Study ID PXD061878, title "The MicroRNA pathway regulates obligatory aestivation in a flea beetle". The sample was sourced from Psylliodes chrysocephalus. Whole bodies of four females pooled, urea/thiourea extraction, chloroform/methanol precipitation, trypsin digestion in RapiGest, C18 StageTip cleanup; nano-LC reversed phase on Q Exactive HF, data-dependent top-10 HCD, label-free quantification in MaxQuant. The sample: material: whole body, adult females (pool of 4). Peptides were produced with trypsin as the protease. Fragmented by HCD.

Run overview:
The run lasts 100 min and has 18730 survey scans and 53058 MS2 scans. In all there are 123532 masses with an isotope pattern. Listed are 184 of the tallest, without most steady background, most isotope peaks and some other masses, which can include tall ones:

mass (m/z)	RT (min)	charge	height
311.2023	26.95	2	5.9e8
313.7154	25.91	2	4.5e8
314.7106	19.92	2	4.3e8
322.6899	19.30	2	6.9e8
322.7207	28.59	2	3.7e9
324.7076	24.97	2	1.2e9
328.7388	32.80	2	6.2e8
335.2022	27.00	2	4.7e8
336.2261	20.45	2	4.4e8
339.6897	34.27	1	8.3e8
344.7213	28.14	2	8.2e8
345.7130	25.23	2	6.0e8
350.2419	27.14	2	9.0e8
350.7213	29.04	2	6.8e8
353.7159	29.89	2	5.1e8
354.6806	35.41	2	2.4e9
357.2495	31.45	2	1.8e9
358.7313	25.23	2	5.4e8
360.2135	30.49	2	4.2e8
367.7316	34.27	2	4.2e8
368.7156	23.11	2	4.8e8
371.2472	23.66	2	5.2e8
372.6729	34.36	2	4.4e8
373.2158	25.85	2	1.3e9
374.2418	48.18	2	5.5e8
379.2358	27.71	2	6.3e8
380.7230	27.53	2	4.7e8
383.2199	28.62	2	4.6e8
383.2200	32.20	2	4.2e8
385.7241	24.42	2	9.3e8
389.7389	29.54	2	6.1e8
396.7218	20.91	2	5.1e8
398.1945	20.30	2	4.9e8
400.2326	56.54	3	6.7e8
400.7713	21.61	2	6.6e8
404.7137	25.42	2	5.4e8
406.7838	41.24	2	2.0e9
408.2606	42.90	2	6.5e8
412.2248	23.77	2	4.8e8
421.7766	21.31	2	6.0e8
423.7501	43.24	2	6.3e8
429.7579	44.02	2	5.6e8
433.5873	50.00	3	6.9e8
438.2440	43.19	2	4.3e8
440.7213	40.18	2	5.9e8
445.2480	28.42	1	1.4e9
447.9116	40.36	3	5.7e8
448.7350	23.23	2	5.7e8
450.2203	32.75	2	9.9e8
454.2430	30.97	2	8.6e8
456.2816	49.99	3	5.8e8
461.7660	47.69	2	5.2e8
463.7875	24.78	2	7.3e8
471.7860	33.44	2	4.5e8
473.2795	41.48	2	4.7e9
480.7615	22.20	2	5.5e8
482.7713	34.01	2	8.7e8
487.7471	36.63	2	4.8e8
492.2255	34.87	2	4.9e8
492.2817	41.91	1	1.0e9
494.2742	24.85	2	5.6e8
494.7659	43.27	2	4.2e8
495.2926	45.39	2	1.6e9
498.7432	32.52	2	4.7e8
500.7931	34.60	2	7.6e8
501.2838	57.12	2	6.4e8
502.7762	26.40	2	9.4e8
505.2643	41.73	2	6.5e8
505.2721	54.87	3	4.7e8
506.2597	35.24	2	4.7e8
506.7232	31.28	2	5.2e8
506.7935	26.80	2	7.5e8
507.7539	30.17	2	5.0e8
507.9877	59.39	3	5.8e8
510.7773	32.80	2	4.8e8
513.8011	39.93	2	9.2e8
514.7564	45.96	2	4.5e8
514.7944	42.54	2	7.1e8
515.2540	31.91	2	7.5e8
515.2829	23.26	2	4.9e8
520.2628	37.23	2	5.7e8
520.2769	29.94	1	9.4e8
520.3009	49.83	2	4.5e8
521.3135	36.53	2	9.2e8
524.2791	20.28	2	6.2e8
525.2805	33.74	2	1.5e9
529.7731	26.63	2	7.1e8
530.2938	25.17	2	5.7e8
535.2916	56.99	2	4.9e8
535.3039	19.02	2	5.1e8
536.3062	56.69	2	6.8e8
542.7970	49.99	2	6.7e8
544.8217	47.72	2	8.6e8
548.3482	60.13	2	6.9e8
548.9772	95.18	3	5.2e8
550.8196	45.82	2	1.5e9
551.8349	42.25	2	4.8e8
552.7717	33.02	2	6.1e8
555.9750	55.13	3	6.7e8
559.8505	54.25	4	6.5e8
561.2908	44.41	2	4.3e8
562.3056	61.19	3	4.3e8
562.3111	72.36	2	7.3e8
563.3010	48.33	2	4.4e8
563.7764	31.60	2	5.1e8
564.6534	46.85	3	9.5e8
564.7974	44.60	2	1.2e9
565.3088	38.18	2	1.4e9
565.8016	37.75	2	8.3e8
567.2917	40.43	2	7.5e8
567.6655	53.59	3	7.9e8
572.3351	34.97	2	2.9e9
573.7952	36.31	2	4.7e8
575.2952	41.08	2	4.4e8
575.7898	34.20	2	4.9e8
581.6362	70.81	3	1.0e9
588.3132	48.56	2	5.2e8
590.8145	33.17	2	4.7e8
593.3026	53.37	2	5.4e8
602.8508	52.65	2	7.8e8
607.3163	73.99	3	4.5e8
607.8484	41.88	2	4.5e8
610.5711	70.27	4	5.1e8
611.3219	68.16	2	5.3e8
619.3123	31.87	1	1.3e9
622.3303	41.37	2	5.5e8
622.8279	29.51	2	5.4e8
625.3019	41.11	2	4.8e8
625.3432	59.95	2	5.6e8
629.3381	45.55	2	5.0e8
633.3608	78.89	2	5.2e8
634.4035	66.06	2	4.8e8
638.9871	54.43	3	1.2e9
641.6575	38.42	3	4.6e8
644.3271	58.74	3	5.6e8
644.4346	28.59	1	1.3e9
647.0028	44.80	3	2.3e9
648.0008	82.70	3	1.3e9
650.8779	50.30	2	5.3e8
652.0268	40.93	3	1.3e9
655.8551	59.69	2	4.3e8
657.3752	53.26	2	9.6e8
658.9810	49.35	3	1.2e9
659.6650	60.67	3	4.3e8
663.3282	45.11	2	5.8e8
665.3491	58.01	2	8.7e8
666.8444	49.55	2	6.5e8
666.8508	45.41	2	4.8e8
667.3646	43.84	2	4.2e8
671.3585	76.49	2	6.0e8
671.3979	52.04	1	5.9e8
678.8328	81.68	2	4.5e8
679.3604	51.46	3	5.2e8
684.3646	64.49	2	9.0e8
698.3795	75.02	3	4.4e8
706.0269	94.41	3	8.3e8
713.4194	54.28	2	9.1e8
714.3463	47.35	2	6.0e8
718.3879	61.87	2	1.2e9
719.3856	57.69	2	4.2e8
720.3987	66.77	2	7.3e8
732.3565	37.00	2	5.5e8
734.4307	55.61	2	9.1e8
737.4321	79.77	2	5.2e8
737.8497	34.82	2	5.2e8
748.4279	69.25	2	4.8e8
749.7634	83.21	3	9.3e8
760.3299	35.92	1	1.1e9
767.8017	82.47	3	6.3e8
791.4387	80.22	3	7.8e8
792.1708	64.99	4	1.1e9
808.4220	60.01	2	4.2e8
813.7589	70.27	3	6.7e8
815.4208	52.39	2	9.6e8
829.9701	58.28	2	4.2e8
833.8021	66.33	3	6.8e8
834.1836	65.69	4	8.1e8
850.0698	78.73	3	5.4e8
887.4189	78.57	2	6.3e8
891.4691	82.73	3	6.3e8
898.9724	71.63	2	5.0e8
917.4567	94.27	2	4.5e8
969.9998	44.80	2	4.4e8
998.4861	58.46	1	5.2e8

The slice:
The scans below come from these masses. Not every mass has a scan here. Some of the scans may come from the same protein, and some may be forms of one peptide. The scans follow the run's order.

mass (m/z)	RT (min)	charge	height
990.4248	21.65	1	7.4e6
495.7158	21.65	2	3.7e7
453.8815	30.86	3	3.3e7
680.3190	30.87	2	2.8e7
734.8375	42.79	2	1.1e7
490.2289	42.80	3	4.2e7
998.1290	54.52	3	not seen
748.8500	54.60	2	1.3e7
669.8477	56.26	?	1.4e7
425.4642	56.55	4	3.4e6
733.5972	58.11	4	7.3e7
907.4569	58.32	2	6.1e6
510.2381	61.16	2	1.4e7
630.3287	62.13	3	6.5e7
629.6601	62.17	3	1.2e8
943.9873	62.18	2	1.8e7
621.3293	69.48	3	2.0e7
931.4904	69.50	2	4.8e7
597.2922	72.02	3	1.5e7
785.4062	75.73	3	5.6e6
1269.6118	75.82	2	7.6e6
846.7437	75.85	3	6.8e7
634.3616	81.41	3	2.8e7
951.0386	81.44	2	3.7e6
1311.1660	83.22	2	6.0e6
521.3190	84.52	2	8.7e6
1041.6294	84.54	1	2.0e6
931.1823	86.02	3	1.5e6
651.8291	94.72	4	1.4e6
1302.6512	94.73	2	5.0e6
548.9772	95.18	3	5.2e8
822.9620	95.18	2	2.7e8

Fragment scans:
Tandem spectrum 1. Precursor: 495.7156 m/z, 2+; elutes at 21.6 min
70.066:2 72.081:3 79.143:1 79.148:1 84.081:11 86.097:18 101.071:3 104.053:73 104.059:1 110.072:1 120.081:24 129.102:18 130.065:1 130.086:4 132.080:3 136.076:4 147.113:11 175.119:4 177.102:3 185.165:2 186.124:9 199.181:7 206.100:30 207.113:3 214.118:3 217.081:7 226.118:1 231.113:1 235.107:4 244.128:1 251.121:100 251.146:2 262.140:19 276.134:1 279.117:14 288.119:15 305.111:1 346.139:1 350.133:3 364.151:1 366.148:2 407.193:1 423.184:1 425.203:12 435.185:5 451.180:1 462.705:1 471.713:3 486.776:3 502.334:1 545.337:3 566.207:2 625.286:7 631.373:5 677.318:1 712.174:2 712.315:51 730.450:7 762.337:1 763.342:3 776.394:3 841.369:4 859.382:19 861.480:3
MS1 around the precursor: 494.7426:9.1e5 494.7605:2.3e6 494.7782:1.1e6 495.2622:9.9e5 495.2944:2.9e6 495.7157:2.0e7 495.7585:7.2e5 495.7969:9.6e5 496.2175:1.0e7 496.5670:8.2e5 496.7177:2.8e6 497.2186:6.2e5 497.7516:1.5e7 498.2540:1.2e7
Possible identities:
1) MFSEAYDK (very high, 99%)
Ion assignments:
m/z 84.081: immonium K-17
m/z 104.053: immonium M
m/z 120.081: immonium F
m/z 129.102: y1-18
m/z 130.086: y1-17
m/z 136.076: immonium Y
m/z 147.113: y1
m/z 207.113: internal-FS-28
m/z 217.081: internal-SE
m/z 235.107: internal-FS
m/z 244.128: y2-18
m/z 251.121: a2
m/z 262.140: y2
m/z 279.117: b2
m/z 288.119: internal-SEA
m/z 346.139: internal-FSE-18
m/z 350.133: internal-AYD
m/z 364.151: internal-FSE
m/z 366.148: b3
m/z 407.193: y3-18
m/z 425.203: y3
m/z 435.185: internal-FSEA
m/z 451.180: internal-SEAY
m/z 625.286: y5
m/z 712.315: y6
m/z 841.369: y7-18
m/z 859.382: y7

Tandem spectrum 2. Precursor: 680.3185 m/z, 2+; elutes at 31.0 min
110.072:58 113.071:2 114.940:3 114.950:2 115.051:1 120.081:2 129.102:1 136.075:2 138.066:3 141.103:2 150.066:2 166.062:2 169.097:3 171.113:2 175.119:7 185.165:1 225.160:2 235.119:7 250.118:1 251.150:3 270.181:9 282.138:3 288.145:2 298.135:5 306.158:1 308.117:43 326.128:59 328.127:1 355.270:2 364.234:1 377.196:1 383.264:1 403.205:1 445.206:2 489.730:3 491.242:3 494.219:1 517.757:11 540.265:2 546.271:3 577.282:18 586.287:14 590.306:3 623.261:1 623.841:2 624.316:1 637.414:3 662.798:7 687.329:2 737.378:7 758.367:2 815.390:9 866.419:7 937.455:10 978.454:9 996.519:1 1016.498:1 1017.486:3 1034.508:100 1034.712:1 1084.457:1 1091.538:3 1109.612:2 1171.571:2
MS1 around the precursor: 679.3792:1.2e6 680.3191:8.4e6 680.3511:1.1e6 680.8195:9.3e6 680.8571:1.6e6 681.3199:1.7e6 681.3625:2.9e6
Possible identities:
1) GMHPAEFVNAMR (very high, 99%)
Ion assignments:
m/z 110.072: immonium H
m/z 120.081: immonium F
m/z 141.103: internal-PA-28
m/z 169.097: internal-PA
m/z 175.119: y1
m/z 235.119: internal-HP
m/z 298.135: a3
m/z 306.158: y2
m/z 308.117: b3-18
m/z 326.128: b3
m/z 377.196: y3
m/z 445.206: internal-PAEF
m/z 491.242: y4
m/z 494.219: b5
m/z 517.757: y9^2
m/z 577.282: y10-18^2
m/z 586.287: y10^2
m/z 590.306: y5
m/z 623.261: b6
m/z 737.378: y6
m/z 866.419: y7
m/z 937.455: y8
m/z 1016.498: y9-18
m/z 1017.486: y9-17
m/z 1034.508: y9
m/z 1171.571: y10

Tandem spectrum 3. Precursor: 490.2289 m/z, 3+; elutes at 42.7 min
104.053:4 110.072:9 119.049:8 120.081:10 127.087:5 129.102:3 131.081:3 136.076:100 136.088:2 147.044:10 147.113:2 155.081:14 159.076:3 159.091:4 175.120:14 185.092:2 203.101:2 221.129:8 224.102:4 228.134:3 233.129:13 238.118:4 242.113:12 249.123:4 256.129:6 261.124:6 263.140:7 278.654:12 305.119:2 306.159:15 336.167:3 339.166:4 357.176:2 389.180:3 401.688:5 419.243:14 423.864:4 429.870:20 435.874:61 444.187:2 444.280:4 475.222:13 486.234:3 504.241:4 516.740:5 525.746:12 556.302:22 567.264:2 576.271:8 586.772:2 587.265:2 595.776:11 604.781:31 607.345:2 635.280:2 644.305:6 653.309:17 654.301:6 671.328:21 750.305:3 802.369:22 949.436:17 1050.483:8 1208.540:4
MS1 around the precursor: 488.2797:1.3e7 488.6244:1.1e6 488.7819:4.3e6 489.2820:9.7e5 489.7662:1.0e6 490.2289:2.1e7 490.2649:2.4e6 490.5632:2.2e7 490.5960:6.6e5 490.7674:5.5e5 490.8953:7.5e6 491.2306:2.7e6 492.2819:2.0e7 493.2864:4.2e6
Possible identities:
1) YPGTTFMDHIMR (very high, 99%)
Ion assignments:
m/z 104.053: immonium M
m/z 110.072: immonium H
m/z 120.081: immonium F
m/z 127.087: internal-PG-28
m/z 131.081: internal-GT-28
m/z 136.076: immonium Y
m/z 155.081: internal-PG
m/z 159.076: internal-GT
m/z 175.120: y1
m/z 185.092: internal-TT-18
m/z 203.101: internal-TT
m/z 221.129: internal-TF-28
m/z 233.129: a2
m/z 238.118: internal-PGT-18
m/z 249.123: internal-TF
m/z 256.129: internal-PGT
m/z 261.124: b2
m/z 278.654: y4^2
m/z 306.159: y2
m/z 336.167: y5^2
m/z 357.176: internal-PGTT
m/z 401.688: y6^2
m/z 419.243: y3
m/z 435.874: y11^3
m/z 475.222: y7^2
m/z 516.740: y8-18^2
m/z 525.746: y8^2
m/z 556.302: y4
m/z 567.264: y9-18^2
m/z 576.271: y9^2
m/z 595.776: y10-18^2
m/z 604.781: y10^2
m/z 644.305: y11-18^2
m/z 653.309: y11^2
m/z 654.301: y5-17
m/z 671.328: y5
m/z 802.369: y6
m/z 949.436: y7
m/z 1050.483: y8

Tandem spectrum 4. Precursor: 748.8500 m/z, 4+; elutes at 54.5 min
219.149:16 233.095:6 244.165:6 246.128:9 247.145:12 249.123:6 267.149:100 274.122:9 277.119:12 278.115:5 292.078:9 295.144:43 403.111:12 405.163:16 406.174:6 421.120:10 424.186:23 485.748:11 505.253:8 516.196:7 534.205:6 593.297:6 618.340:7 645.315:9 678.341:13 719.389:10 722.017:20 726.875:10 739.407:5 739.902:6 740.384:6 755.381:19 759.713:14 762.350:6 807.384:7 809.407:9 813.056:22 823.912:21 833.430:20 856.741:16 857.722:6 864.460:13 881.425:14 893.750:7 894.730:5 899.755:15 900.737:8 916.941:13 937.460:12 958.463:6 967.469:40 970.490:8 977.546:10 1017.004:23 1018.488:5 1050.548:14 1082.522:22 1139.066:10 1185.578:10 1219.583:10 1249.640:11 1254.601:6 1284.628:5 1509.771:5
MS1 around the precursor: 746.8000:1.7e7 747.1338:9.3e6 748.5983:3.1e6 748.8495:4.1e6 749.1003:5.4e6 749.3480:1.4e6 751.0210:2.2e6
Possible identities:
1) FFEMC[Carbamidomethyl]LMVTADHGPAVSGAHNTIVC[Carbamidomethyl]AR at M+1 (very high, 99%)
Ion assignments:
m/z 246.128: internal-C[Carbamidomethyl]L-28
m/z 249.123: internal-FE-28
m/z 267.149: a2
m/z 274.122: internal-C[Carbamidomethyl]L
m/z 277.119: internal-FE
m/z 292.078: internal-MC[Carbamidomethyl]
m/z 295.144: b2
m/z 403.111: internal-EMC[Carbamidomethyl]-18
m/z 405.163: internal-MC[Carbamidomethyl]L
m/z 406.174: b3-18
m/z 421.120: internal-EMC[Carbamidomethyl]
m/z 424.186: b3
m/z 485.748: y8^2
m/z 505.253: y4
m/z 534.205: internal-EMC[Carbamidomethyl]L
m/z 593.297: y11^2
m/z 618.340: y5
m/z 645.315: y19^3
m/z 678.341: y13^2
m/z 719.389: y6
m/z 722.017: y21^3
m/z 726.875: y14^2
m/z 755.381: y15^2
m/z 759.713: y22^3
m/z 813.056: y23^3
m/z 823.912: y16^2
m/z 833.430: y7
m/z 856.741: y24^3
m/z 881.425: y17^2
m/z 899.755: y25^3
m/z 916.941: y18^2
m/z 958.463: y19-18^2
m/z 967.469: y19^2
m/z 970.490: y8
m/z 1017.004: y20^2
m/z 1082.522: y21^2
m/z 1139.066: y22^2
m/z 1185.578: y11
m/z 1509.771: y15

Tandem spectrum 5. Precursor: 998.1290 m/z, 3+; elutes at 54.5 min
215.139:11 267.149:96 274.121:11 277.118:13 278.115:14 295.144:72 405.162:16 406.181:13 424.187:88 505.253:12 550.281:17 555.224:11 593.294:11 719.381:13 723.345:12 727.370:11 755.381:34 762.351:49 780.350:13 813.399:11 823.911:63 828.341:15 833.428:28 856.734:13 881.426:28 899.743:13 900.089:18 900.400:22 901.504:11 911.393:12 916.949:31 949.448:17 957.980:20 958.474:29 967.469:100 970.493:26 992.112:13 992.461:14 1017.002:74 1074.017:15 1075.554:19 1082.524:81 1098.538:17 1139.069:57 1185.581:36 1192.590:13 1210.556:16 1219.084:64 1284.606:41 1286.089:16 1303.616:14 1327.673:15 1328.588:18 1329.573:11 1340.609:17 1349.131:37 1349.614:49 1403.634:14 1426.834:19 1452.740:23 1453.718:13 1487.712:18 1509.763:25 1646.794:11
Possible identities:
1) FFEMC[Carbamidomethyl]LMVTADHGPAVSGAHNTIVC[Carbamidomethyl]AR at M+1 (very high, 99%)
Ion assignments:
m/z 215.139: internal-TI
m/z 267.149: a2
m/z 274.121: internal-C[Carbamidomethyl]L
m/z 277.118: internal-FE
m/z 295.144: b2
m/z 405.162: internal-MC[Carbamidomethyl]L
m/z 406.181: y3
m/z 424.187: b3
m/z 505.253: y4
m/z 555.224: b4
m/z 593.294: y11^2
m/z 719.381: y6
m/z 755.381: y15^2
m/z 823.911: y16^2
m/z 828.341: b6
m/z 833.428: y7
m/z 856.734: y24^3
m/z 881.426: y17^2
m/z 916.949: y18^2
m/z 958.474: y19-18^2
m/z 967.469: y19^2
m/z 970.493: y8
m/z 992.112: precursor-17^3
m/z 1017.002: y20^2
m/z 1074.017: y21-17^2
m/z 1082.524: y21^2
m/z 1098.538: y10
m/z 1139.069: y22^2
m/z 1185.581: y11
m/z 1210.556: y23-17^2
m/z 1219.084: y23^2
m/z 1284.606: y24^2
m/z 1340.609: y25-17^2
m/z 1349.131: y25^2
m/z 1452.740: y14
m/z 1509.763: y15
m/z 1646.794: y16

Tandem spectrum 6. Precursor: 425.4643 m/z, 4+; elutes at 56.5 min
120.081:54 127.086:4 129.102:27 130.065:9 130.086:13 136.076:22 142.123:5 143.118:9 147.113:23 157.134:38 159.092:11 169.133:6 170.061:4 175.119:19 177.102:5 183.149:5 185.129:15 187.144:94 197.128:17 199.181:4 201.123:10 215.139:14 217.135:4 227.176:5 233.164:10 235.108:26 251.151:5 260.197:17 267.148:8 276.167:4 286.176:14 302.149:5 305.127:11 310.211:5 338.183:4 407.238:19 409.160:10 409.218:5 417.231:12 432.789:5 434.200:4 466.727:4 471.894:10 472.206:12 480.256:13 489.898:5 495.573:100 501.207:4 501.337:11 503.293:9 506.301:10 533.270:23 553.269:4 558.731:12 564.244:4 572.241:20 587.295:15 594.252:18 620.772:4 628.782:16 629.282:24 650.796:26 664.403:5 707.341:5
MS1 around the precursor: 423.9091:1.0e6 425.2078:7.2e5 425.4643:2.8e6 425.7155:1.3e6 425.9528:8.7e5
Possible identities:
1) TIAIIAEGIPENYTR and a calcium ion in place of two protons (+37.947 Da), position not fixed by the fragments (high, 90%)
Ion assignments:
m/z 136.076: immonium Y
m/z 175.119: y1
m/z 187.144: a2
m/z 197.128: b2-18
m/z 215.139: b2
m/z 276.167: y2
m/z 286.176: b3
m/z 409.160: y6^2
m/z 553.269: y4
m/z 558.731: y9^2
m/z 594.252: y10^2
m/z 650.796: y11^2
m/z 707.341: y12^2

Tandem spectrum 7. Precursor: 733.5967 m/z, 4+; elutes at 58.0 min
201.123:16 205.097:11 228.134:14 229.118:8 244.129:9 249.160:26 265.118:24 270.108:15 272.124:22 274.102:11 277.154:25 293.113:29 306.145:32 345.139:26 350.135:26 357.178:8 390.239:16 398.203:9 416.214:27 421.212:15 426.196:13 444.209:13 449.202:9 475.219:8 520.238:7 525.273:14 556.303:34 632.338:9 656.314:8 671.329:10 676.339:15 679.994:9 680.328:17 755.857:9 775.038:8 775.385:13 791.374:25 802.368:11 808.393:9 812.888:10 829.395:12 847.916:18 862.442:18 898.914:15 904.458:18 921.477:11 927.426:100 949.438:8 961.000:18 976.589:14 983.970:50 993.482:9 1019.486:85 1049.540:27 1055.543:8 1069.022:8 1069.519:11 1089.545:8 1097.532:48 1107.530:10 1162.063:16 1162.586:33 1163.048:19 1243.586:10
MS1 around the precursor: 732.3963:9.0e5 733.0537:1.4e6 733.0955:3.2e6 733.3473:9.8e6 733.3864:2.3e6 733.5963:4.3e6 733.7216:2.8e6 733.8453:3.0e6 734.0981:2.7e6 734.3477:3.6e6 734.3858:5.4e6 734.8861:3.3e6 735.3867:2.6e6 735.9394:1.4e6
Possible identities:
1) ATDGVYEGVAIGGDRYPGTTFMDHIMR at M+2 (very high, 99%)
Ion assignments:
m/z 228.134: internal-GVA
m/z 265.118: internal-YE-28
m/z 270.108: b3-18
m/z 272.124: internal-DGV
m/z 274.102: internal-TDG
m/z 293.113: internal-YE
m/z 345.139: b4
m/z 350.135: internal-YEG
m/z 357.178: internal-EGVA
m/z 416.214: a5
m/z 426.196: b5-18
m/z 444.209: b5
m/z 449.202: internal-GVYE
m/z 475.219: y7^2
m/z 556.303: y4
m/z 656.314: y17^3
m/z 671.329: y5
m/z 679.994: y18^3
m/z 680.328: y18^3 isotope
m/z 775.038: y21^3
m/z 802.368: y6
m/z 812.888: b16^2
m/z 829.395: y22^3
m/z 898.914: y15^2
m/z 927.426: y16^2
m/z 949.438: y7
m/z 983.970: y17^2
m/z 1019.486: y18^2
m/z 1069.022: y19^2
m/z 1069.519: y19^2 isotope
m/z 1097.532: y20^2
m/z 1162.063: y21^2
m/z 1243.586: y22^2

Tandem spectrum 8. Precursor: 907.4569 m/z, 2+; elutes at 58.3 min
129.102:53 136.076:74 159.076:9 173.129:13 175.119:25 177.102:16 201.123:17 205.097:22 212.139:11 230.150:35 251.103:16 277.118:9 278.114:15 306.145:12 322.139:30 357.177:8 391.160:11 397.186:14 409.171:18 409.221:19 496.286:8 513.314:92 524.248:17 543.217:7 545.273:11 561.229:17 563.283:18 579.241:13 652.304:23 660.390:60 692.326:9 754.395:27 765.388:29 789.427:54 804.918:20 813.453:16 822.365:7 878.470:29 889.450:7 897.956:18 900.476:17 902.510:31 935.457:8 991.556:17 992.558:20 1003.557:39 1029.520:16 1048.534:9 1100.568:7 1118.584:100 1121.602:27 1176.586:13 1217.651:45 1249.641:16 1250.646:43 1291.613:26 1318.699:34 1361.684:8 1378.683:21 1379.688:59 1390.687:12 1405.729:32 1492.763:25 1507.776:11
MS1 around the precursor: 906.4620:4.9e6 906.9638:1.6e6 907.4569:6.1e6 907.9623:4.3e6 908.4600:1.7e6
Possible identities:
1) SAYSSTVDTLEFPQIR (very high, 99%)
Ion assignments:
m/z 136.076: immonium Y
m/z 159.076: b2
m/z 173.129: internal-TV-28
m/z 175.119: y1
m/z 201.123: internal-TV
m/z 251.103: internal-YS
m/z 277.118: internal-EF
m/z 322.139: b3
m/z 391.160: b4-18
m/z 409.171: b4
m/z 496.286: y4-17
m/z 513.314: y4
m/z 579.241: b6-18
m/z 789.427: y6
m/z 902.510: y7
m/z 1003.557: y8
m/z 1100.568: y9-18
m/z 1118.584: y9
m/z 1217.651: y10
m/z 1318.699: y11
m/z 1405.729: y12
m/z 1492.763: y13
Looks chimeric with: GYGFVDFESPAAAEGAVK, charge 2, m/z 907.93; its peaks: b3 278.114, b5 524.248, y10 900.476, y11 1029.520, y12 1176.586, y13 1291.613, y14 1390.687

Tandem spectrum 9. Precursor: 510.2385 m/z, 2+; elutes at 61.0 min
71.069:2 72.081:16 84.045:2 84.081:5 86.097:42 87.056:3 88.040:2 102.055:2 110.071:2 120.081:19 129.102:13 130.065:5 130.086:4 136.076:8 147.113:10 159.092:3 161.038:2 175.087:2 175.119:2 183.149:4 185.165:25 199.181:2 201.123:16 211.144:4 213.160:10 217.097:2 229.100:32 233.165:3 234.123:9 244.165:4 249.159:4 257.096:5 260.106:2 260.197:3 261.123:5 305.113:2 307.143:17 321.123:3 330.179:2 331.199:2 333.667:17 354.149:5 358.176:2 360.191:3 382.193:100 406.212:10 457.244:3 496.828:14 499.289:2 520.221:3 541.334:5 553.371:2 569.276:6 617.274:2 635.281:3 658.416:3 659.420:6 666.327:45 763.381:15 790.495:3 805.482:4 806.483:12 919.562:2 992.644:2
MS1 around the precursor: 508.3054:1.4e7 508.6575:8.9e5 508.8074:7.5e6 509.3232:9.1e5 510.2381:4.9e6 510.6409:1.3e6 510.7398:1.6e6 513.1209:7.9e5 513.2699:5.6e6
Possible identities:
1) C[Pyro-carbamidomethyl]LPPYVC[Carbamidomethyl]K (moderate, 75%)
Ion assignments:
m/z 72.081: immonium V
m/z 84.081: immonium K-17
m/z 86.097: immonium L/I
m/z 129.102: y1-18
m/z 130.086: y1-17
m/z 136.076: immonium Y
m/z 147.113: y1
m/z 183.149: internal-LP-28
m/z 211.144: internal-LP
m/z 229.100: a2
m/z 257.096: b2
m/z 260.106: internal-VC[Carbamidomethyl]
m/z 261.123: internal-PY
m/z 307.143: y2
m/z 333.667: y5^2
m/z 354.149: b3
m/z 358.176: internal-PPY
m/z 360.191: internal-PYV
m/z 382.193: y6^2
m/z 406.212: y3
m/z 457.244: internal-PPYV
m/z 520.221: internal-PYVC[Carbamidomethyl]
m/z 569.276: y4
m/z 617.274: internal-PPYVC[Carbamidomethyl]
m/z 666.327: y5
m/z 763.381: y6

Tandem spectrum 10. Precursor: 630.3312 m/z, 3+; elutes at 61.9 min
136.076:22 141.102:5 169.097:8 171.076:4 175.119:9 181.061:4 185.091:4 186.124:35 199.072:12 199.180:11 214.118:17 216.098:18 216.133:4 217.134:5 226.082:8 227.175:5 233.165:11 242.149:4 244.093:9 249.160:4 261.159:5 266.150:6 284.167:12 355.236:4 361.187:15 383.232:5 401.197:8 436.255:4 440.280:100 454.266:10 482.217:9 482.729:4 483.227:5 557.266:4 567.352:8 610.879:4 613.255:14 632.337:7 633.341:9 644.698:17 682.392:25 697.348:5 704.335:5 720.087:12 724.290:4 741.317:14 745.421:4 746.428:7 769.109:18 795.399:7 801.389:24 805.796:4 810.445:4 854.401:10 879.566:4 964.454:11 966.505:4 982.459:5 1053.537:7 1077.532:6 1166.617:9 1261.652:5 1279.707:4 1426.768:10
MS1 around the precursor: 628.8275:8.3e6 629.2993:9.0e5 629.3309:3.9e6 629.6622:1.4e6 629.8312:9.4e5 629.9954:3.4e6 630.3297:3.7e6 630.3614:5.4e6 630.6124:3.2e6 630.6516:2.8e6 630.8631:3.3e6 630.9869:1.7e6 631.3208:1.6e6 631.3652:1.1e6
Possible identities:
1) NEPSVVAIIYPFTGDHK at M+2 (very high, 99%)
Ion assignments:
m/z 136.076: immonium Y
m/z 216.098: a2
m/z 226.082: b2-18
m/z 244.093: b2
m/z 284.167: y2
m/z 401.197: y7^2
m/z 454.266: internal-PSVVA
m/z 482.729: y8^2
m/z 483.227: y8^2 isotope
m/z 557.266: y5
m/z 567.352: internal-PSVVAI
m/z 697.348: b7
m/z 704.335: y6
m/z 801.389: y7
m/z 964.454: y8
m/z 1077.532: y9
m/z 1166.617: b11-17
m/z 1261.652: y11

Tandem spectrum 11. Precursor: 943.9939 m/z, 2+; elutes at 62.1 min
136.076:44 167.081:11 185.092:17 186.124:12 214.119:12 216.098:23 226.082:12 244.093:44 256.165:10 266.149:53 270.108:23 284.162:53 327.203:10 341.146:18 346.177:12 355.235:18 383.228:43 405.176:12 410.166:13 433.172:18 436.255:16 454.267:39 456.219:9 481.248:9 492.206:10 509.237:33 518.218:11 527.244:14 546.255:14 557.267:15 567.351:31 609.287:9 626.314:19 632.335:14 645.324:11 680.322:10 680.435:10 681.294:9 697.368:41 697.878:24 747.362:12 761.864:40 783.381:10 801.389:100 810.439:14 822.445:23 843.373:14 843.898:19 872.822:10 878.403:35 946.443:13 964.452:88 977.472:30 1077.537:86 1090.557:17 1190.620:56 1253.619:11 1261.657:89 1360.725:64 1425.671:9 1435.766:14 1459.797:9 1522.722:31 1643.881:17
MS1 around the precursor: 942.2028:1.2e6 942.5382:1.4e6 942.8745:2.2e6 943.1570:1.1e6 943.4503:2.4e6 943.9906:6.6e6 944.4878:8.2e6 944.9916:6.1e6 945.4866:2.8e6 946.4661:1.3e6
Possible identities:
1) NEPSVVAIIYPFTGDHK (high, 90%)
Ion assignments:
m/z 136.076: immonium Y
m/z 167.081: internal-PS-18
m/z 185.092: internal-PS
m/z 216.098: a2
m/z 226.082: b2-18
m/z 244.093: b2
m/z 266.149: internal-PSV-18
m/z 284.162: internal-PSV
m/z 341.146: b3
m/z 346.177: internal-PFT
m/z 383.228: internal-PSVV
m/z 410.166: b4-18
m/z 454.267: internal-PSVVA
m/z 456.219: y4
m/z 509.237: b5-18
m/z 527.244: b5
m/z 557.267: y5
m/z 567.351: internal-PSVVAI
m/z 609.287: b6-17
m/z 626.314: b6
m/z 680.322: b7-17
m/z 783.381: y7-18
m/z 801.389: y7
m/z 810.439: b8
m/z 822.445: y15^2
m/z 946.443: y8-18
m/z 964.452: y8
m/z 1077.537: y9
m/z 1190.620: y10
m/z 1261.657: y11
m/z 1360.725: y12
m/z 1459.797: y13
m/z 1643.881: y15

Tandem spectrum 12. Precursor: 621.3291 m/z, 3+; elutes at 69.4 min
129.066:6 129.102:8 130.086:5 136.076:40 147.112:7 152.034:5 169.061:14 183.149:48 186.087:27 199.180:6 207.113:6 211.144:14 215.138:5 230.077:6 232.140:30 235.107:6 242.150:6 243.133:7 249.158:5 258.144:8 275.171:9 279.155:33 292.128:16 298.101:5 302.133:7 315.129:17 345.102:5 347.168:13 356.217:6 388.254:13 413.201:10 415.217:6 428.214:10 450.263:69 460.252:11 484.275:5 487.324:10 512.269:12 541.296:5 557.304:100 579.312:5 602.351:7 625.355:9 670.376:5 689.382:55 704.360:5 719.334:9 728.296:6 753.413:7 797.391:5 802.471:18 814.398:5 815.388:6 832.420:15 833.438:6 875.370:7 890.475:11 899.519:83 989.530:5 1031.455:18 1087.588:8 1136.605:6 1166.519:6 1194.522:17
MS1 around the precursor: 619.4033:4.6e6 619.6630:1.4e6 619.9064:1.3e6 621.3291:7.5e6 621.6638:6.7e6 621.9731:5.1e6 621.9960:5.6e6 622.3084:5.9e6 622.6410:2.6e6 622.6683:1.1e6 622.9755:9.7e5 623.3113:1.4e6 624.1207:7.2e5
Possible identities:
1) GQELIYAGMPISDVLQK (very high, 99%)
Ion assignments:
m/z 129.066: internal-AG
m/z 129.102: y1-18
m/z 130.086: y1-17
m/z 136.076: immonium Y
m/z 147.112: y1
m/z 169.061: b2-17
m/z 183.149: internal-PI-28
m/z 186.087: b2
m/z 207.113: internal-YA-28
m/z 211.144: internal-PI
m/z 215.138: internal-EL-28
m/z 235.107: internal-YA
m/z 242.150: internal-LQ
m/z 243.133: internal-EL
m/z 258.144: y2-17
m/z 275.171: y2
m/z 292.128: internal-YAG
m/z 298.101: b3-17
m/z 302.133: internal-SDV
m/z 315.129: b3
m/z 356.217: internal-ELI
m/z 388.254: y3
m/z 413.201: internal-PISD
m/z 415.217: internal-ISDV
m/z 428.214: b4
m/z 450.263: y8^2
m/z 484.275: internal-QELI
m/z 487.324: y4
m/z 512.269: internal-PISDV
m/z 541.296: b5
m/z 602.351: y5
m/z 625.355: internal-PISDVL
m/z 689.382: y6
m/z 704.360: b6
m/z 802.471: y7
m/z 815.388: b8-17
m/z 832.420: b8
m/z 899.519: y8
m/z 1087.588: y10

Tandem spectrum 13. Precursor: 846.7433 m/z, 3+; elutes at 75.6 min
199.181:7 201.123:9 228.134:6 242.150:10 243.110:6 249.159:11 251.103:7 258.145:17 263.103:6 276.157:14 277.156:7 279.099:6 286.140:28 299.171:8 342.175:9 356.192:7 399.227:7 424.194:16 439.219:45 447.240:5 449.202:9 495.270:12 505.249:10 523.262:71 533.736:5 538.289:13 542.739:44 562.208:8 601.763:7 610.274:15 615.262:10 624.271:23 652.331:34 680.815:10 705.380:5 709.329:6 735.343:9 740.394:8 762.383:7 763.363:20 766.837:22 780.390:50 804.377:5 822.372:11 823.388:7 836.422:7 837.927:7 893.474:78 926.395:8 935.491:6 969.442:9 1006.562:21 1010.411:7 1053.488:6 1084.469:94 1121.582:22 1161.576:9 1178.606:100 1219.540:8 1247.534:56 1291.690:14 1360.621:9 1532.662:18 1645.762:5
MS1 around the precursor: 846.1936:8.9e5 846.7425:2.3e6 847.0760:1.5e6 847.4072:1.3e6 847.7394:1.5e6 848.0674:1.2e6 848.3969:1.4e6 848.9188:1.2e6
Possible identities:
1) SAGAHVPDSFDYLGDIIQNVYEK (very high, 99%)
Ion assignments:
m/z 242.150: internal-IQ
m/z 243.110: internal-QN
m/z 249.159: internal-YL-28
m/z 251.103: internal-DY-28
m/z 258.145: y2-18
m/z 263.103: internal-FD
m/z 276.157: y2
m/z 277.156: internal-YL
m/z 279.099: internal-DY
m/z 286.140: internal-LGD
m/z 342.175: internal-QNV
m/z 356.192: internal-IQN
m/z 399.227: internal-LGDI
m/z 424.194: b5
m/z 439.219: y3
m/z 447.240: y7^2
m/z 449.202: internal-DYLG
m/z 495.270: y8-17^2
m/z 505.249: b6-18
m/z 523.262: b6
m/z 533.736: b11-18^2
m/z 538.289: y4
m/z 542.739: b11^2
m/z 615.262: b12-18^2
m/z 624.271: b12^2
m/z 652.331: y5
m/z 680.815: b13^2
m/z 709.329: b14^2
m/z 735.343: b8
m/z 762.383: y6-18
m/z 763.363: y6-17
m/z 766.837: b15^2
m/z 780.390: y6
m/z 822.372: b9
m/z 893.474: y7
m/z 969.442: b10
m/z 1006.562: y8
m/z 1084.469: b11
m/z 1121.582: y9
m/z 1161.576: y10-17
m/z 1178.606: y10
m/z 1219.540: a12
m/z 1247.534: b12
m/z 1291.690: y11
m/z 1360.621: b13
m/z 1532.662: b15
m/z 1645.762: b16

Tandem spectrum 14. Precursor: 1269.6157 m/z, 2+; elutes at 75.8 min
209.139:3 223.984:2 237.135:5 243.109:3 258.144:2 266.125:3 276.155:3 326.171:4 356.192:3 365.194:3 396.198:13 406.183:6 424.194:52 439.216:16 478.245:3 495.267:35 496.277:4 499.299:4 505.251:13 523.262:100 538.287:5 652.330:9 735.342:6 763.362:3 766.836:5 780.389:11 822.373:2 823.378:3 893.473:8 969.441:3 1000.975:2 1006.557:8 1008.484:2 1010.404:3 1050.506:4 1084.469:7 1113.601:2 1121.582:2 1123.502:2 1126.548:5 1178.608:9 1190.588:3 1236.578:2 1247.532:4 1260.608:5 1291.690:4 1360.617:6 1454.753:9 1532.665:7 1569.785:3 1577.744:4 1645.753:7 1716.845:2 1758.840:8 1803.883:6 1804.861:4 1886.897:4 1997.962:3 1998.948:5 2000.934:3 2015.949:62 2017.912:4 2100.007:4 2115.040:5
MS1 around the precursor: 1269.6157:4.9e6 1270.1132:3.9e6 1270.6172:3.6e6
The same neutral mass as scan 13, in a different charge state and at about the same time. The peaks in common include scan 13's y4, y5, y6, y7, y8, y9, y10 and y11.
Possible identities:
1) SAGAHVPDSFDYLGDIIQNVYEK (very high, 99%)
Ion assignments:
m/z 209.139: internal-HV-28
m/z 237.135: internal-HV
m/z 243.109: internal-QN
m/z 258.144: y2-18
m/z 266.125: internal-GAH
m/z 276.155: y2
m/z 356.192: internal-IQN
m/z 365.194: internal-GAHV
m/z 396.198: a5
m/z 406.183: b5-18
m/z 424.194: b5
m/z 439.216: y3
m/z 495.267: a6
m/z 505.251: b6-18
m/z 523.262: b6
m/z 538.287: y4
m/z 652.330: y5
m/z 735.342: b8
m/z 763.362: y6-17
m/z 766.836: b15^2
m/z 780.389: y6
m/z 822.373: b9
m/z 823.378: b16^2
m/z 893.473: y7
m/z 969.441: b10
m/z 1000.975: b19^2
m/z 1006.557: y8
m/z 1008.484: y17^2
m/z 1050.506: b20^2
m/z 1084.469: b11
m/z 1121.582: y9
m/z 1126.548: y19^2
m/z 1178.608: y10
m/z 1247.532: b12
m/z 1260.608: precursor-18^2
m/z 1291.690: y11
m/z 1360.617: b13
m/z 1454.753: y12
m/z 1532.665: b15
m/z 1569.785: y13
m/z 1645.753: b16
m/z 1716.845: y14
m/z 1758.840: b17
m/z 1803.883: y15
m/z 1886.897: b18
m/z 1997.962: y17-18
m/z 1998.948: y17-17
m/z 2000.934: b19
m/z 2015.949: y17
m/z 2100.007: b20
m/z 2115.040: y18

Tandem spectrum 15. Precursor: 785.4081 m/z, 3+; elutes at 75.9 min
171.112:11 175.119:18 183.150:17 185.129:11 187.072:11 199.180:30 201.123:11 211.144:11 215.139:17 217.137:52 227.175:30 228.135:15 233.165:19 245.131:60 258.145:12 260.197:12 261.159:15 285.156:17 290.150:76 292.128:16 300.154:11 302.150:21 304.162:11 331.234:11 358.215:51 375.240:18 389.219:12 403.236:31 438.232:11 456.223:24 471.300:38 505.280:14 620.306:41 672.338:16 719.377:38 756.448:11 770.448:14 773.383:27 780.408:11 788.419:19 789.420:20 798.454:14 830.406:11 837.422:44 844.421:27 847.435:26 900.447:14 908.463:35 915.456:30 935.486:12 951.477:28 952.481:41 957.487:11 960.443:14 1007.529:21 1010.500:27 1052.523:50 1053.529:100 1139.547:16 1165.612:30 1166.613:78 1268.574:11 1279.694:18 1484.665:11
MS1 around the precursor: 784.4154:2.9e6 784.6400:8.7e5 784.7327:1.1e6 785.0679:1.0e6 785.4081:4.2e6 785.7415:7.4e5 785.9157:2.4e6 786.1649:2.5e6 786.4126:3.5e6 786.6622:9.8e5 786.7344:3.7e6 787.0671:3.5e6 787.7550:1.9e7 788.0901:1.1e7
Possible identities:
1) MIILLGEVGGTEEYQVC[Carbamidomethyl]EALK at M+2 (high, 90%)
Ion assignments:
m/z 217.137: a2
m/z 245.131: b2
m/z 260.197: y2
m/z 300.154: internal-LGE
m/z 331.234: y3
m/z 358.215: b3
m/z 471.300: b4
m/z 620.306: y5
m/z 719.377: y6
m/z 770.448: b7
m/z 830.406: y7-17
m/z 847.435: y7
m/z 1010.500: y8
m/z 1139.547: y9
m/z 1268.574: y10

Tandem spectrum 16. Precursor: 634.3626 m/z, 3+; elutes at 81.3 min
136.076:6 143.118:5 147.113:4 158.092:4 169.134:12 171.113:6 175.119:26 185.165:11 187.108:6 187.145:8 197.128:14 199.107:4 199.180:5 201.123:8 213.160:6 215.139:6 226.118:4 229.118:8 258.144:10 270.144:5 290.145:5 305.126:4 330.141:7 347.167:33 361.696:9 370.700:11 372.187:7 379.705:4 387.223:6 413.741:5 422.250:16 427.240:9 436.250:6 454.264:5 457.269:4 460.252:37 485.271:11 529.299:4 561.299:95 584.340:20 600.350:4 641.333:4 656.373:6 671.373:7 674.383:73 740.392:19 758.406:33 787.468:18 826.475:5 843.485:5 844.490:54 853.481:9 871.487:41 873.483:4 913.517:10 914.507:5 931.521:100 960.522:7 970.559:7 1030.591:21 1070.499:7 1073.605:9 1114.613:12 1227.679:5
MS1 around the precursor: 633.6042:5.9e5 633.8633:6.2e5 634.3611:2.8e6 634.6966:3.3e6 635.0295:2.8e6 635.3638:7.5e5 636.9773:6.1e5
Possible identities:
1) AGKDLVSSLVSGLLTIGDR (very high, 99%)
Ion assignments:
m/z 143.118: internal-GL-28
m/z 158.092: y1-17
m/z 171.113: internal-GL
m/z 175.119: y1
m/z 185.165: internal-LV-28
m/z 187.108: internal-VS
m/z 187.145: internal-LT-28
m/z 197.128: internal-LT-18
m/z 201.123: internal-SL
m/z 213.160: internal-LV
m/z 215.139: internal-LT
m/z 229.118: internal-DL
m/z 258.144: internal-SGL
m/z 290.145: y2
m/z 330.141: y3-17
m/z 347.167: y3
m/z 370.700: b8-18^2
m/z 372.187: b4
m/z 379.705: b8^2
m/z 387.223: internal-LVSS
m/z 413.741: y8-18^2
m/z 427.240: b9-18^2
m/z 436.250: b9^2
m/z 460.252: y4
m/z 485.271: b5
m/z 529.299: b11^2
m/z 561.299: y5
m/z 584.340: b6
m/z 656.373: y6-18
m/z 671.373: b7
m/z 674.383: y6
m/z 740.392: b8-18
m/z 758.406: b8
m/z 787.468: y7
m/z 826.475: y8-18
m/z 844.490: y8
m/z 853.481: b9-18
m/z 871.487: b9
m/z 913.517: y9-18
m/z 931.521: y9
m/z 970.559: b10
m/z 1030.591: y10
m/z 1114.613: b12

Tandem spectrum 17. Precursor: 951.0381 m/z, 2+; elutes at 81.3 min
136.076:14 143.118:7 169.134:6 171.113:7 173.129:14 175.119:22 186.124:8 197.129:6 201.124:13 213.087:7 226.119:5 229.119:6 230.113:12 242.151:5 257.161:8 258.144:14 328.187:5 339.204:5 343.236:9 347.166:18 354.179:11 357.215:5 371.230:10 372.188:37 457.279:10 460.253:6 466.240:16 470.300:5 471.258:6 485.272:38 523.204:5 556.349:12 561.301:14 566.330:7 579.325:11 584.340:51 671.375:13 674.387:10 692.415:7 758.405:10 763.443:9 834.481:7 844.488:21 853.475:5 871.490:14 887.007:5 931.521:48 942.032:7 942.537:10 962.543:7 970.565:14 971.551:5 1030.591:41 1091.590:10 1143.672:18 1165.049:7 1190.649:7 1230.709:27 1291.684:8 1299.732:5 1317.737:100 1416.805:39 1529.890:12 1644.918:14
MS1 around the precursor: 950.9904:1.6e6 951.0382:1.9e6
Same neutral mass as scan 16, at another charge and at about the same time. The peaks in common include scan 16's y1, y3, y4, y5, y6, y8, y9 and y10.
Possible identities:
1) AGKDLVSSLVSGLLTIGDR (very high, 99%)
Ion assignments:
m/z 143.118: internal-GL-28
m/z 171.113: internal-GL
m/z 173.129: internal-SL-28
m/z 175.119: y1
m/z 186.124: internal-GK
m/z 201.124: internal-SL
m/z 229.119: internal-DL
m/z 257.161: b3
m/z 258.144: internal-SGL
m/z 328.187: internal-DLV
m/z 347.166: y3
m/z 354.179: b4-18
m/z 357.215: internal-KDL
m/z 371.230: internal-SGLL
m/z 372.188: b4
m/z 457.279: a5
m/z 460.253: y4
m/z 485.272: b5
m/z 556.349: a6
m/z 561.301: y5
m/z 566.330: b6-18
m/z 584.340: b6
m/z 671.375: b7
m/z 674.387: y6
m/z 758.405: b8
m/z 844.488: y8
m/z 853.475: b9-18
m/z 871.490: b9
m/z 887.007: y17^2
m/z 931.521: y9
m/z 942.032: precursor-18^2
m/z 942.537: precursor-18^2 isotope
m/z 970.565: b10
m/z 1030.591: y10
m/z 1143.672: y11
m/z 1230.709: y12
m/z 1299.732: y13-18
m/z 1317.737: y13
m/z 1416.805: y14
m/z 1529.890: y15
m/z 1644.918: y16

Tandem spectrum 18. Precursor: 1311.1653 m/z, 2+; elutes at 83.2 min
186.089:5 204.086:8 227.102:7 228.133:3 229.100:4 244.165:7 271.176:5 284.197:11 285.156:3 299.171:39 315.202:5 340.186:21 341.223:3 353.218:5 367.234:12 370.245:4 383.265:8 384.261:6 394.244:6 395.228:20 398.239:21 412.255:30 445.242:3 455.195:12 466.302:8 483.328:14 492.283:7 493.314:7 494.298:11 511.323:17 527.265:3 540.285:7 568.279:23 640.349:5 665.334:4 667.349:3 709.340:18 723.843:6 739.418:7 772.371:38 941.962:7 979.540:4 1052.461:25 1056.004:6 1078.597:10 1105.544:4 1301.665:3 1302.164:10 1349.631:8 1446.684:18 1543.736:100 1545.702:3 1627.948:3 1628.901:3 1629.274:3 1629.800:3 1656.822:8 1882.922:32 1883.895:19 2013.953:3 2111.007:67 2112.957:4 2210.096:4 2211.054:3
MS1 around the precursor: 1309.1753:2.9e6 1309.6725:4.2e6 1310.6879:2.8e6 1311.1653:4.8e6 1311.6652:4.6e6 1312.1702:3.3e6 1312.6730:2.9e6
Possible identities:
1) QGIIVPMPELPPPTVPMDYNWAR (very high, 99%)
Ion assignments:
m/z 186.089: b2
m/z 227.102: internal-PE
m/z 229.100: internal-PM
m/z 271.176: a3
m/z 284.197: internal-GII
m/z 299.171: b3
m/z 340.186: internal-PEL
m/z 383.265: internal-GIIV
m/z 384.261: a4
m/z 394.244: b4-18
m/z 395.228: b4-17
m/z 412.255: b4
m/z 455.195: internal-PMPE
m/z 483.328: a5
m/z 492.283: internal-PPPTV
m/z 493.314: b5-18
m/z 494.298: b5-17
m/z 511.323: b5
m/z 568.279: internal-PMPEL
m/z 665.334: internal-PMPELP
m/z 709.340: y5
m/z 723.843: y12^2
m/z 739.418: b7
m/z 772.371: y13^2
m/z 941.962: y16^2
m/z 1052.461: y8
m/z 1056.004: y18^2
m/z 1078.597: b10
m/z 1105.544: y19^2
m/z 1302.164: precursor-18^2
m/z 1349.631: y11
m/z 1446.684: y12
m/z 1543.736: y13
m/z 1656.822: y14
m/z 1882.922: y16
m/z 2013.953: y17
m/z 2111.007: y18

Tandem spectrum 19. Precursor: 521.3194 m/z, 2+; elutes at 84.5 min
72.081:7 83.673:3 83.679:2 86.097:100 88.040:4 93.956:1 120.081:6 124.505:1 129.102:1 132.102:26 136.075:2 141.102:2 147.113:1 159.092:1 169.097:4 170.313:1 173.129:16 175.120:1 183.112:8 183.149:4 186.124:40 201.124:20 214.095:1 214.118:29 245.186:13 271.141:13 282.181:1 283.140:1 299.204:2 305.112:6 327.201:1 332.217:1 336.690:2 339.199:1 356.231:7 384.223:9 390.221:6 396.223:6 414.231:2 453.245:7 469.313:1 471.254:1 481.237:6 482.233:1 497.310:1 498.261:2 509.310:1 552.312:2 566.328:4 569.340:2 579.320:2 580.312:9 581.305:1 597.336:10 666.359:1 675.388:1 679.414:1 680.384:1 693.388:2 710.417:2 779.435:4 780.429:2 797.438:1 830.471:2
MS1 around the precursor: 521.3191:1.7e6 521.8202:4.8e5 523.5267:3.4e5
Possible identities:
1) NVGIGGVISLL (very high, 99%)
Ion assignments:
m/z 72.081: immonium V
m/z 86.097: immonium L/I
m/z 132.102: y1
m/z 173.129: internal-IS-28
m/z 183.112: internal-IS-18
m/z 186.124: a2
m/z 201.124: internal-IS
m/z 214.118: b2
m/z 245.186: y2
m/z 271.141: b3
m/z 327.201: internal-VGIG
m/z 332.217: y3
m/z 356.231: a4
m/z 384.223: b4
m/z 481.237: b6-17
m/z 498.261: b6
m/z 569.340: a7
m/z 579.320: b7-18
m/z 580.312: b7-17
m/z 597.336: b7
m/z 693.388: b8-17
m/z 710.417: b8
m/z 779.435: b9-18
m/z 780.429: b9-17

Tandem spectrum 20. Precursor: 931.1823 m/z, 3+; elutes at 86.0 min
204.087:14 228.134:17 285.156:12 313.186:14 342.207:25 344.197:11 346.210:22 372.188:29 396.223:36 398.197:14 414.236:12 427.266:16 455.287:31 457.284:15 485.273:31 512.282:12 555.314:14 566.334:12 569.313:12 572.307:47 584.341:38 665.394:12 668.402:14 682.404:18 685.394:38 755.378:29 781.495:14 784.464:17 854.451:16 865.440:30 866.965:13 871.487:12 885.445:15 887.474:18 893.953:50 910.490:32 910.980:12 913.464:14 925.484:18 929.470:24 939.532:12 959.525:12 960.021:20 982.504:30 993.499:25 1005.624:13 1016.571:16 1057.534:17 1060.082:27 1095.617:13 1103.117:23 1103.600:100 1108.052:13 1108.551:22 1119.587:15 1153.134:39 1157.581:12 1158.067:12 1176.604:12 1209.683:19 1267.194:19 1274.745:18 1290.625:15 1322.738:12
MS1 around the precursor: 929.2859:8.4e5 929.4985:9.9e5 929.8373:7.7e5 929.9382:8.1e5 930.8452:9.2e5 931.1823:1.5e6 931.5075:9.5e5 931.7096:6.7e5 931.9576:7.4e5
Possible identities:
1) AGKDLVSSLVSGLLTIGDRFGGALDGAAK at M+3 (low, 60%)
Ion assignments:
m/z 346.210: y4
m/z 372.188: b4
m/z 485.273: b5
m/z 566.334: b6-18
m/z 584.341: b6
m/z 871.487: b9
m/z 959.525: y20^2
m/z 960.021: y20^2 isotope
m/z 1209.683: b13-18

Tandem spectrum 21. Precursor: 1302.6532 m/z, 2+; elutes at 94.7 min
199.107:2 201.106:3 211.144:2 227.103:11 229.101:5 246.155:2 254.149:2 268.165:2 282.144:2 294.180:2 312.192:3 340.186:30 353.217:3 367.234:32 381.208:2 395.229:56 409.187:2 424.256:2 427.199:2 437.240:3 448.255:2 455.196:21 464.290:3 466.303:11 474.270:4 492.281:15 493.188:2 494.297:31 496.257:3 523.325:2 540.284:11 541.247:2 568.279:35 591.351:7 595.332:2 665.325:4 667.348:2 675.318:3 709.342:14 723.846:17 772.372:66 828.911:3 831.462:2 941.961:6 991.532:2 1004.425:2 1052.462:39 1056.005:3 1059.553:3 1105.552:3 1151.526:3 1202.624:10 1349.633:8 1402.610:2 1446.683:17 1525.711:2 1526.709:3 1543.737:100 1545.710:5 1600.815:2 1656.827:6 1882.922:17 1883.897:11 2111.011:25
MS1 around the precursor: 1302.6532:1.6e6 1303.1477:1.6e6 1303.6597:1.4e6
Against scan 18, this peptide measures about 17.02 Da lighter. The peaks in common include scan 18's y13, y13^2, y14, y16, y16^2, y18, y18^2 and y19^2. Moved by the same mass: scan 18's b3 to 282.144, b4 to 395.229, b5 to 494.297.
Possible identities:
1) [Gln->pyro-Glu]-QGIIVPMPELPPPTVPMDYNWAR (very high, 99%)
Ion assignments:
m/z 199.107: internal-PT
m/z 201.106: internal-PM-28
m/z 211.144: internal-LP
m/z 227.103: internal-PE
m/z 229.101: internal-PM
m/z 246.155: y2
m/z 254.149: a3
m/z 282.144: b3
m/z 340.186: internal-PEL
m/z 367.234: a4
m/z 395.229: b4
m/z 437.240: internal-PELP
m/z 455.196: internal-PMPE
m/z 466.303: a5
m/z 492.281: internal-PPPTV
m/z 494.297: b5
m/z 568.279: internal-PMPEL
m/z 591.351: b6
m/z 675.318: y11^2
m/z 709.342: y5
m/z 723.846: y12^2
m/z 772.372: y13^2
m/z 828.911: y14^2
m/z 941.961: y16^2
m/z 1052.462: y8
m/z 1056.005: y18^2
m/z 1105.552: y19^2
m/z 1151.526: y9
m/z 1349.633: y11
m/z 1446.683: y12
m/z 1526.709: y13-17
m/z 1543.737: y13
m/z 1656.827: y14
m/z 1882.922: y16
m/z 2111.011: y18

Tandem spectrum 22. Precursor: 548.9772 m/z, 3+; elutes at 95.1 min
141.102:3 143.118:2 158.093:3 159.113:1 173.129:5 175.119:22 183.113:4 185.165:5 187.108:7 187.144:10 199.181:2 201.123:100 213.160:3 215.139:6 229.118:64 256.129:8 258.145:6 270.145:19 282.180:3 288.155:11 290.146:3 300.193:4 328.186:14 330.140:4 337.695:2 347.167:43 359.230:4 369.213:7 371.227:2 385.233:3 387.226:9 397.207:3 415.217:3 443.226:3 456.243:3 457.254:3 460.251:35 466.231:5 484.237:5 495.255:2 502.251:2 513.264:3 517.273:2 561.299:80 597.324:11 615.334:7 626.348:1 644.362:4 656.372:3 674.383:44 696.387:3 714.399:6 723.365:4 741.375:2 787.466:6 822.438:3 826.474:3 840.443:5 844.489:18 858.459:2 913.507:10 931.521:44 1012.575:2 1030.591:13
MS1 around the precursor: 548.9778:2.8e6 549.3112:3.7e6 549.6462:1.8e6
Relative to scan 17, this peptide measures about 256.15 Da lighter. Shared peaks include scan 17's y1, y3, y4, y5, y6, y8, y9 and y10. Moved by the same mass: that scan's b5 to 229.118 (b2 here), b6 to 328.186 (b3 here), b7 to 415.217 (b4 here), b8 to 502.251 (b5 here), b9 to 615.334 (b6 here).
Possible identities:
1) DLVSSLVSGLLTIGDR (very high, 99%)
Ion assignments:
m/z 158.093: y1-17
m/z 159.113: internal-VS-28
m/z 175.119: y1
m/z 185.165: internal-LV-28
m/z 187.108: internal-VS
m/z 187.144: internal-LT-28
m/z 201.123: a2
m/z 213.160: internal-LV
m/z 215.139: internal-LT
m/z 229.118: b2
m/z 258.145: internal-SGL
m/z 270.145: internal-SSL-18
m/z 288.155: internal-SSL
m/z 290.146: y2
m/z 300.193: a3
m/z 328.186: b3
m/z 330.140: y3-17
m/z 337.695: y6^2
m/z 347.167: y3
m/z 371.227: internal-SGLL
m/z 385.233: y7-18^2
m/z 387.226: a4
m/z 397.207: b4-18
m/z 415.217: b4
m/z 443.226: y4-17
m/z 457.254: y9-18^2
m/z 460.251: y4
m/z 484.237: b5-18
m/z 502.251: b5
m/z 561.299: y5
m/z 597.324: b6-18
m/z 615.334: b6
m/z 656.372: y6-18
m/z 674.383: y6
m/z 696.387: b7-18
m/z 714.399: b7
m/z 787.466: y7
m/z 826.474: y8-18
m/z 840.443: b9-18
m/z 844.489: y8
m/z 858.459: b9
m/z 913.507: y9-18
m/z 931.521: y9
m/z 1012.575: y10-18
m/z 1030.591: y10

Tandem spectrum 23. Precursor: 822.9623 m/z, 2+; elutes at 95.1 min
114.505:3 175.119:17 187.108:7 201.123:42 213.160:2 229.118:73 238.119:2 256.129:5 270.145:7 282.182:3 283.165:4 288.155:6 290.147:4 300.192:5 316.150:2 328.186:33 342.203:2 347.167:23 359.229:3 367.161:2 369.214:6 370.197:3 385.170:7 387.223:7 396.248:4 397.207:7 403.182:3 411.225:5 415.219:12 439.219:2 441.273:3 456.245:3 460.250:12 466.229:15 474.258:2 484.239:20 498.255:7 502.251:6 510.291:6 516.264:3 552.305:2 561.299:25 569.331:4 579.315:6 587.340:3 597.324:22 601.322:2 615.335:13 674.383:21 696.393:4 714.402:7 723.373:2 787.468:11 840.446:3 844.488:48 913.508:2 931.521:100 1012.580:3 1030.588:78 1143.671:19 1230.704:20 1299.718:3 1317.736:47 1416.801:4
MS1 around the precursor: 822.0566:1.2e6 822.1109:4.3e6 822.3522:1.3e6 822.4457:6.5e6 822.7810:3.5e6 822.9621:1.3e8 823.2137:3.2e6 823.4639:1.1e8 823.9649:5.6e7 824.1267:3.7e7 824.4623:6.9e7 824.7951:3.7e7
Same neutral mass as scan 22, in a different charge state and at about the same time. Shared peaks include scan 22's y3, y4, y5, y6, y7, y8, y9 and y10.
Possible identities:
1) DLVSSLVSGLLTIGDR (very high, 99%)
Ion assignments:
m/z 175.119: y1
m/z 187.108: internal-VS
m/z 201.123: a2
m/z 213.160: internal-LV
m/z 229.118: b2
m/z 270.145: internal-SSL-18
m/z 288.155: internal-SSL
m/z 290.147: y2
m/z 300.192: a3
m/z 328.186: b3
m/z 347.167: y3
m/z 387.223: a4
m/z 397.207: b4-18
m/z 415.219: b4
m/z 460.250: y4
m/z 474.258: a5
m/z 484.239: b5-18
m/z 502.251: b5
m/z 561.299: y5
m/z 587.340: a6
m/z 597.324: b6-18
m/z 615.335: b6
m/z 674.383: y6
m/z 696.393: b7-18
m/z 714.402: b7
m/z 787.468: y7
m/z 840.446: b9-18
m/z 844.488: y8
m/z 913.508: y9-18
m/z 931.521: y9
m/z 1012.580: y10-18
m/z 1030.588: y10
m/z 1143.671: y11
m/z 1230.704: y12
m/z 1299.718: y13-18
m/z 1317.736: y13
m/z 1416.801: y14

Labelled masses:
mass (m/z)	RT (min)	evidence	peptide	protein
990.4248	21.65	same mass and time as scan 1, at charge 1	MFSEAYDK	ATP-citrate synthase (A0A9P0CK62)
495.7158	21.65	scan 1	MFSEAYDK	ATP-citrate synthase (A0A9P0CK62)
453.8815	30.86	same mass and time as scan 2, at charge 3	GMHPAEFVNAMR	ATP-citrate synthase (A0A9P0CK62)
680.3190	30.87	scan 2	GMHPAEFVNAMR	ATP-citrate synthase (A0A9P0CK62)
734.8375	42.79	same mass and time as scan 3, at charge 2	YPGTTFMDHIMR	ATP-citrate synthase (A0A9P0CK62)
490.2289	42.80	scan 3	YPGTTFMDHIMR	ATP-citrate synthase (A0A9P0CK62)
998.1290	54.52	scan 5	FFEMC[Carbamidomethyl]LMVTADHGPAVSGAHNTIVC[Carbamidomethyl]AR at M+1	ATP-citrate synthase (A0A9P0CK62)
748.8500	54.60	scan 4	FFEMC[Carbamidomethyl]LMVTADHGPAVSGAHNTIVC[Carbamidomethyl]AR at M+1	ATP-citrate synthase (A0A9P0CK62)
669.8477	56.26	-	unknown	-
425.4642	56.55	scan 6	TIAIIAEGIPENYTR with a calcium ion in place of two protons (+37.947 Da); the site is not settled	ATP-citrate synthase (A0A9P0CK62)
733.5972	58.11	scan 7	ATDGVYEGVAIGGDRYPGTTFMDHIMR at M+2	ATP-citrate synthase (A0A9P0CK62)
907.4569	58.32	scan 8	SAYSSTVDTLEFPQIR	ATP-citrate synthase (A0A9P0CK62)
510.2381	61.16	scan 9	C[Pyro-carbamidomethyl]LPPYVC[Carbamidomethyl]K (uncertain)	ATP-citrate synthase (A0A9P0CK62), if the peptide is right
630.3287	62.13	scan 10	NEPSVVAIIYPFTGDHK at M+2	ATP-citrate synthase (A0A9P0CK62)
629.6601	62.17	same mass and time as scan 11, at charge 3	NEPSVVAIIYPFTGDHK	ATP-citrate synthase (A0A9P0CK62)
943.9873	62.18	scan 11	NEPSVVAIIYPFTGDHK	ATP-citrate synthase (A0A9P0CK62)
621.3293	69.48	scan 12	GQELIYAGMPISDVLQK	ATP-citrate synthase (A0A9P0CK62)
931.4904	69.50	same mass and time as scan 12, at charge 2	GQELIYAGMPISDVLQK	ATP-citrate synthase (A0A9P0CK62)
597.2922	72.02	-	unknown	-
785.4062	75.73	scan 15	MIILLGEVGGTEEYQVC[Carbamidomethyl]EALK at M+2	ATP-citrate synthase (A0A9P0CK62)
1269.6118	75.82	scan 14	SAGAHVPDSFDYLGDIIQNVYEK	ATP-citrate synthase (A0A9P0CK62)
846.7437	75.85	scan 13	SAGAHVPDSFDYLGDIIQNVYEK	ATP-citrate synthase (A0A9P0CK62)
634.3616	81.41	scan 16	AGKDLVSSLVSGLLTIGDR	ATP-citrate synthase (A0A9P0CK62)
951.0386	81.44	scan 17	AGKDLVSSLVSGLLTIGDR	ATP-citrate synthase (A0A9P0CK62)
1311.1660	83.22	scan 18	QGIIVPMPELPPPTVPMDYNWAR	ATP-citrate synthase (A0A9P0CK62)
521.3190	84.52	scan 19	NVGIGGVISLL	ATP-citrate synthase (A0A9P0CK62)
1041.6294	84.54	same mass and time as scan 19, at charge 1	NVGIGGVISLL	ATP-citrate synthase (A0A9P0CK62)
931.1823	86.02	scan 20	AGKDLVSSLVSGLLTIGDRFGGALDGAAK at M+3 (uncertain)	ATP-citrate synthase (A0A9P0CK62), if the peptide is right
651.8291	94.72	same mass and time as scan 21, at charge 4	[Gln->pyro-Glu]-QGIIVPMPELPPPTVPMDYNWAR	ATP-citrate synthase (A0A9P0CK62)
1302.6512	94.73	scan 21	[Gln->pyro-Glu]-QGIIVPMPELPPPTVPMDYNWAR	ATP-citrate synthase (A0A9P0CK62)
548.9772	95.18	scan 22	DLVSSLVSGLLTIGDR	ATP-citrate synthase (A0A9P0CK62)
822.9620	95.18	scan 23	DLVSSLVSGLLTIGDR	ATP-citrate synthase (A0A9P0CK62)

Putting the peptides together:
- Scans 1, 2, 3, 4, 5, 6, 7, 8, 10, 11, 12, 13, 14, 15, 16, 17, 18, 19, 21, 22 and 23: 15 peptides of ATP-citrate synthase (PSYICH_LOCUS3022, A0A9P0CK62). These scans cover residues 520-536, 575-605, 675-701, 710-730, 779-801, 805-827, 847-874, 887-932 and 943-962 of its 1101 residues. Scans 9 and 20 may belong here too.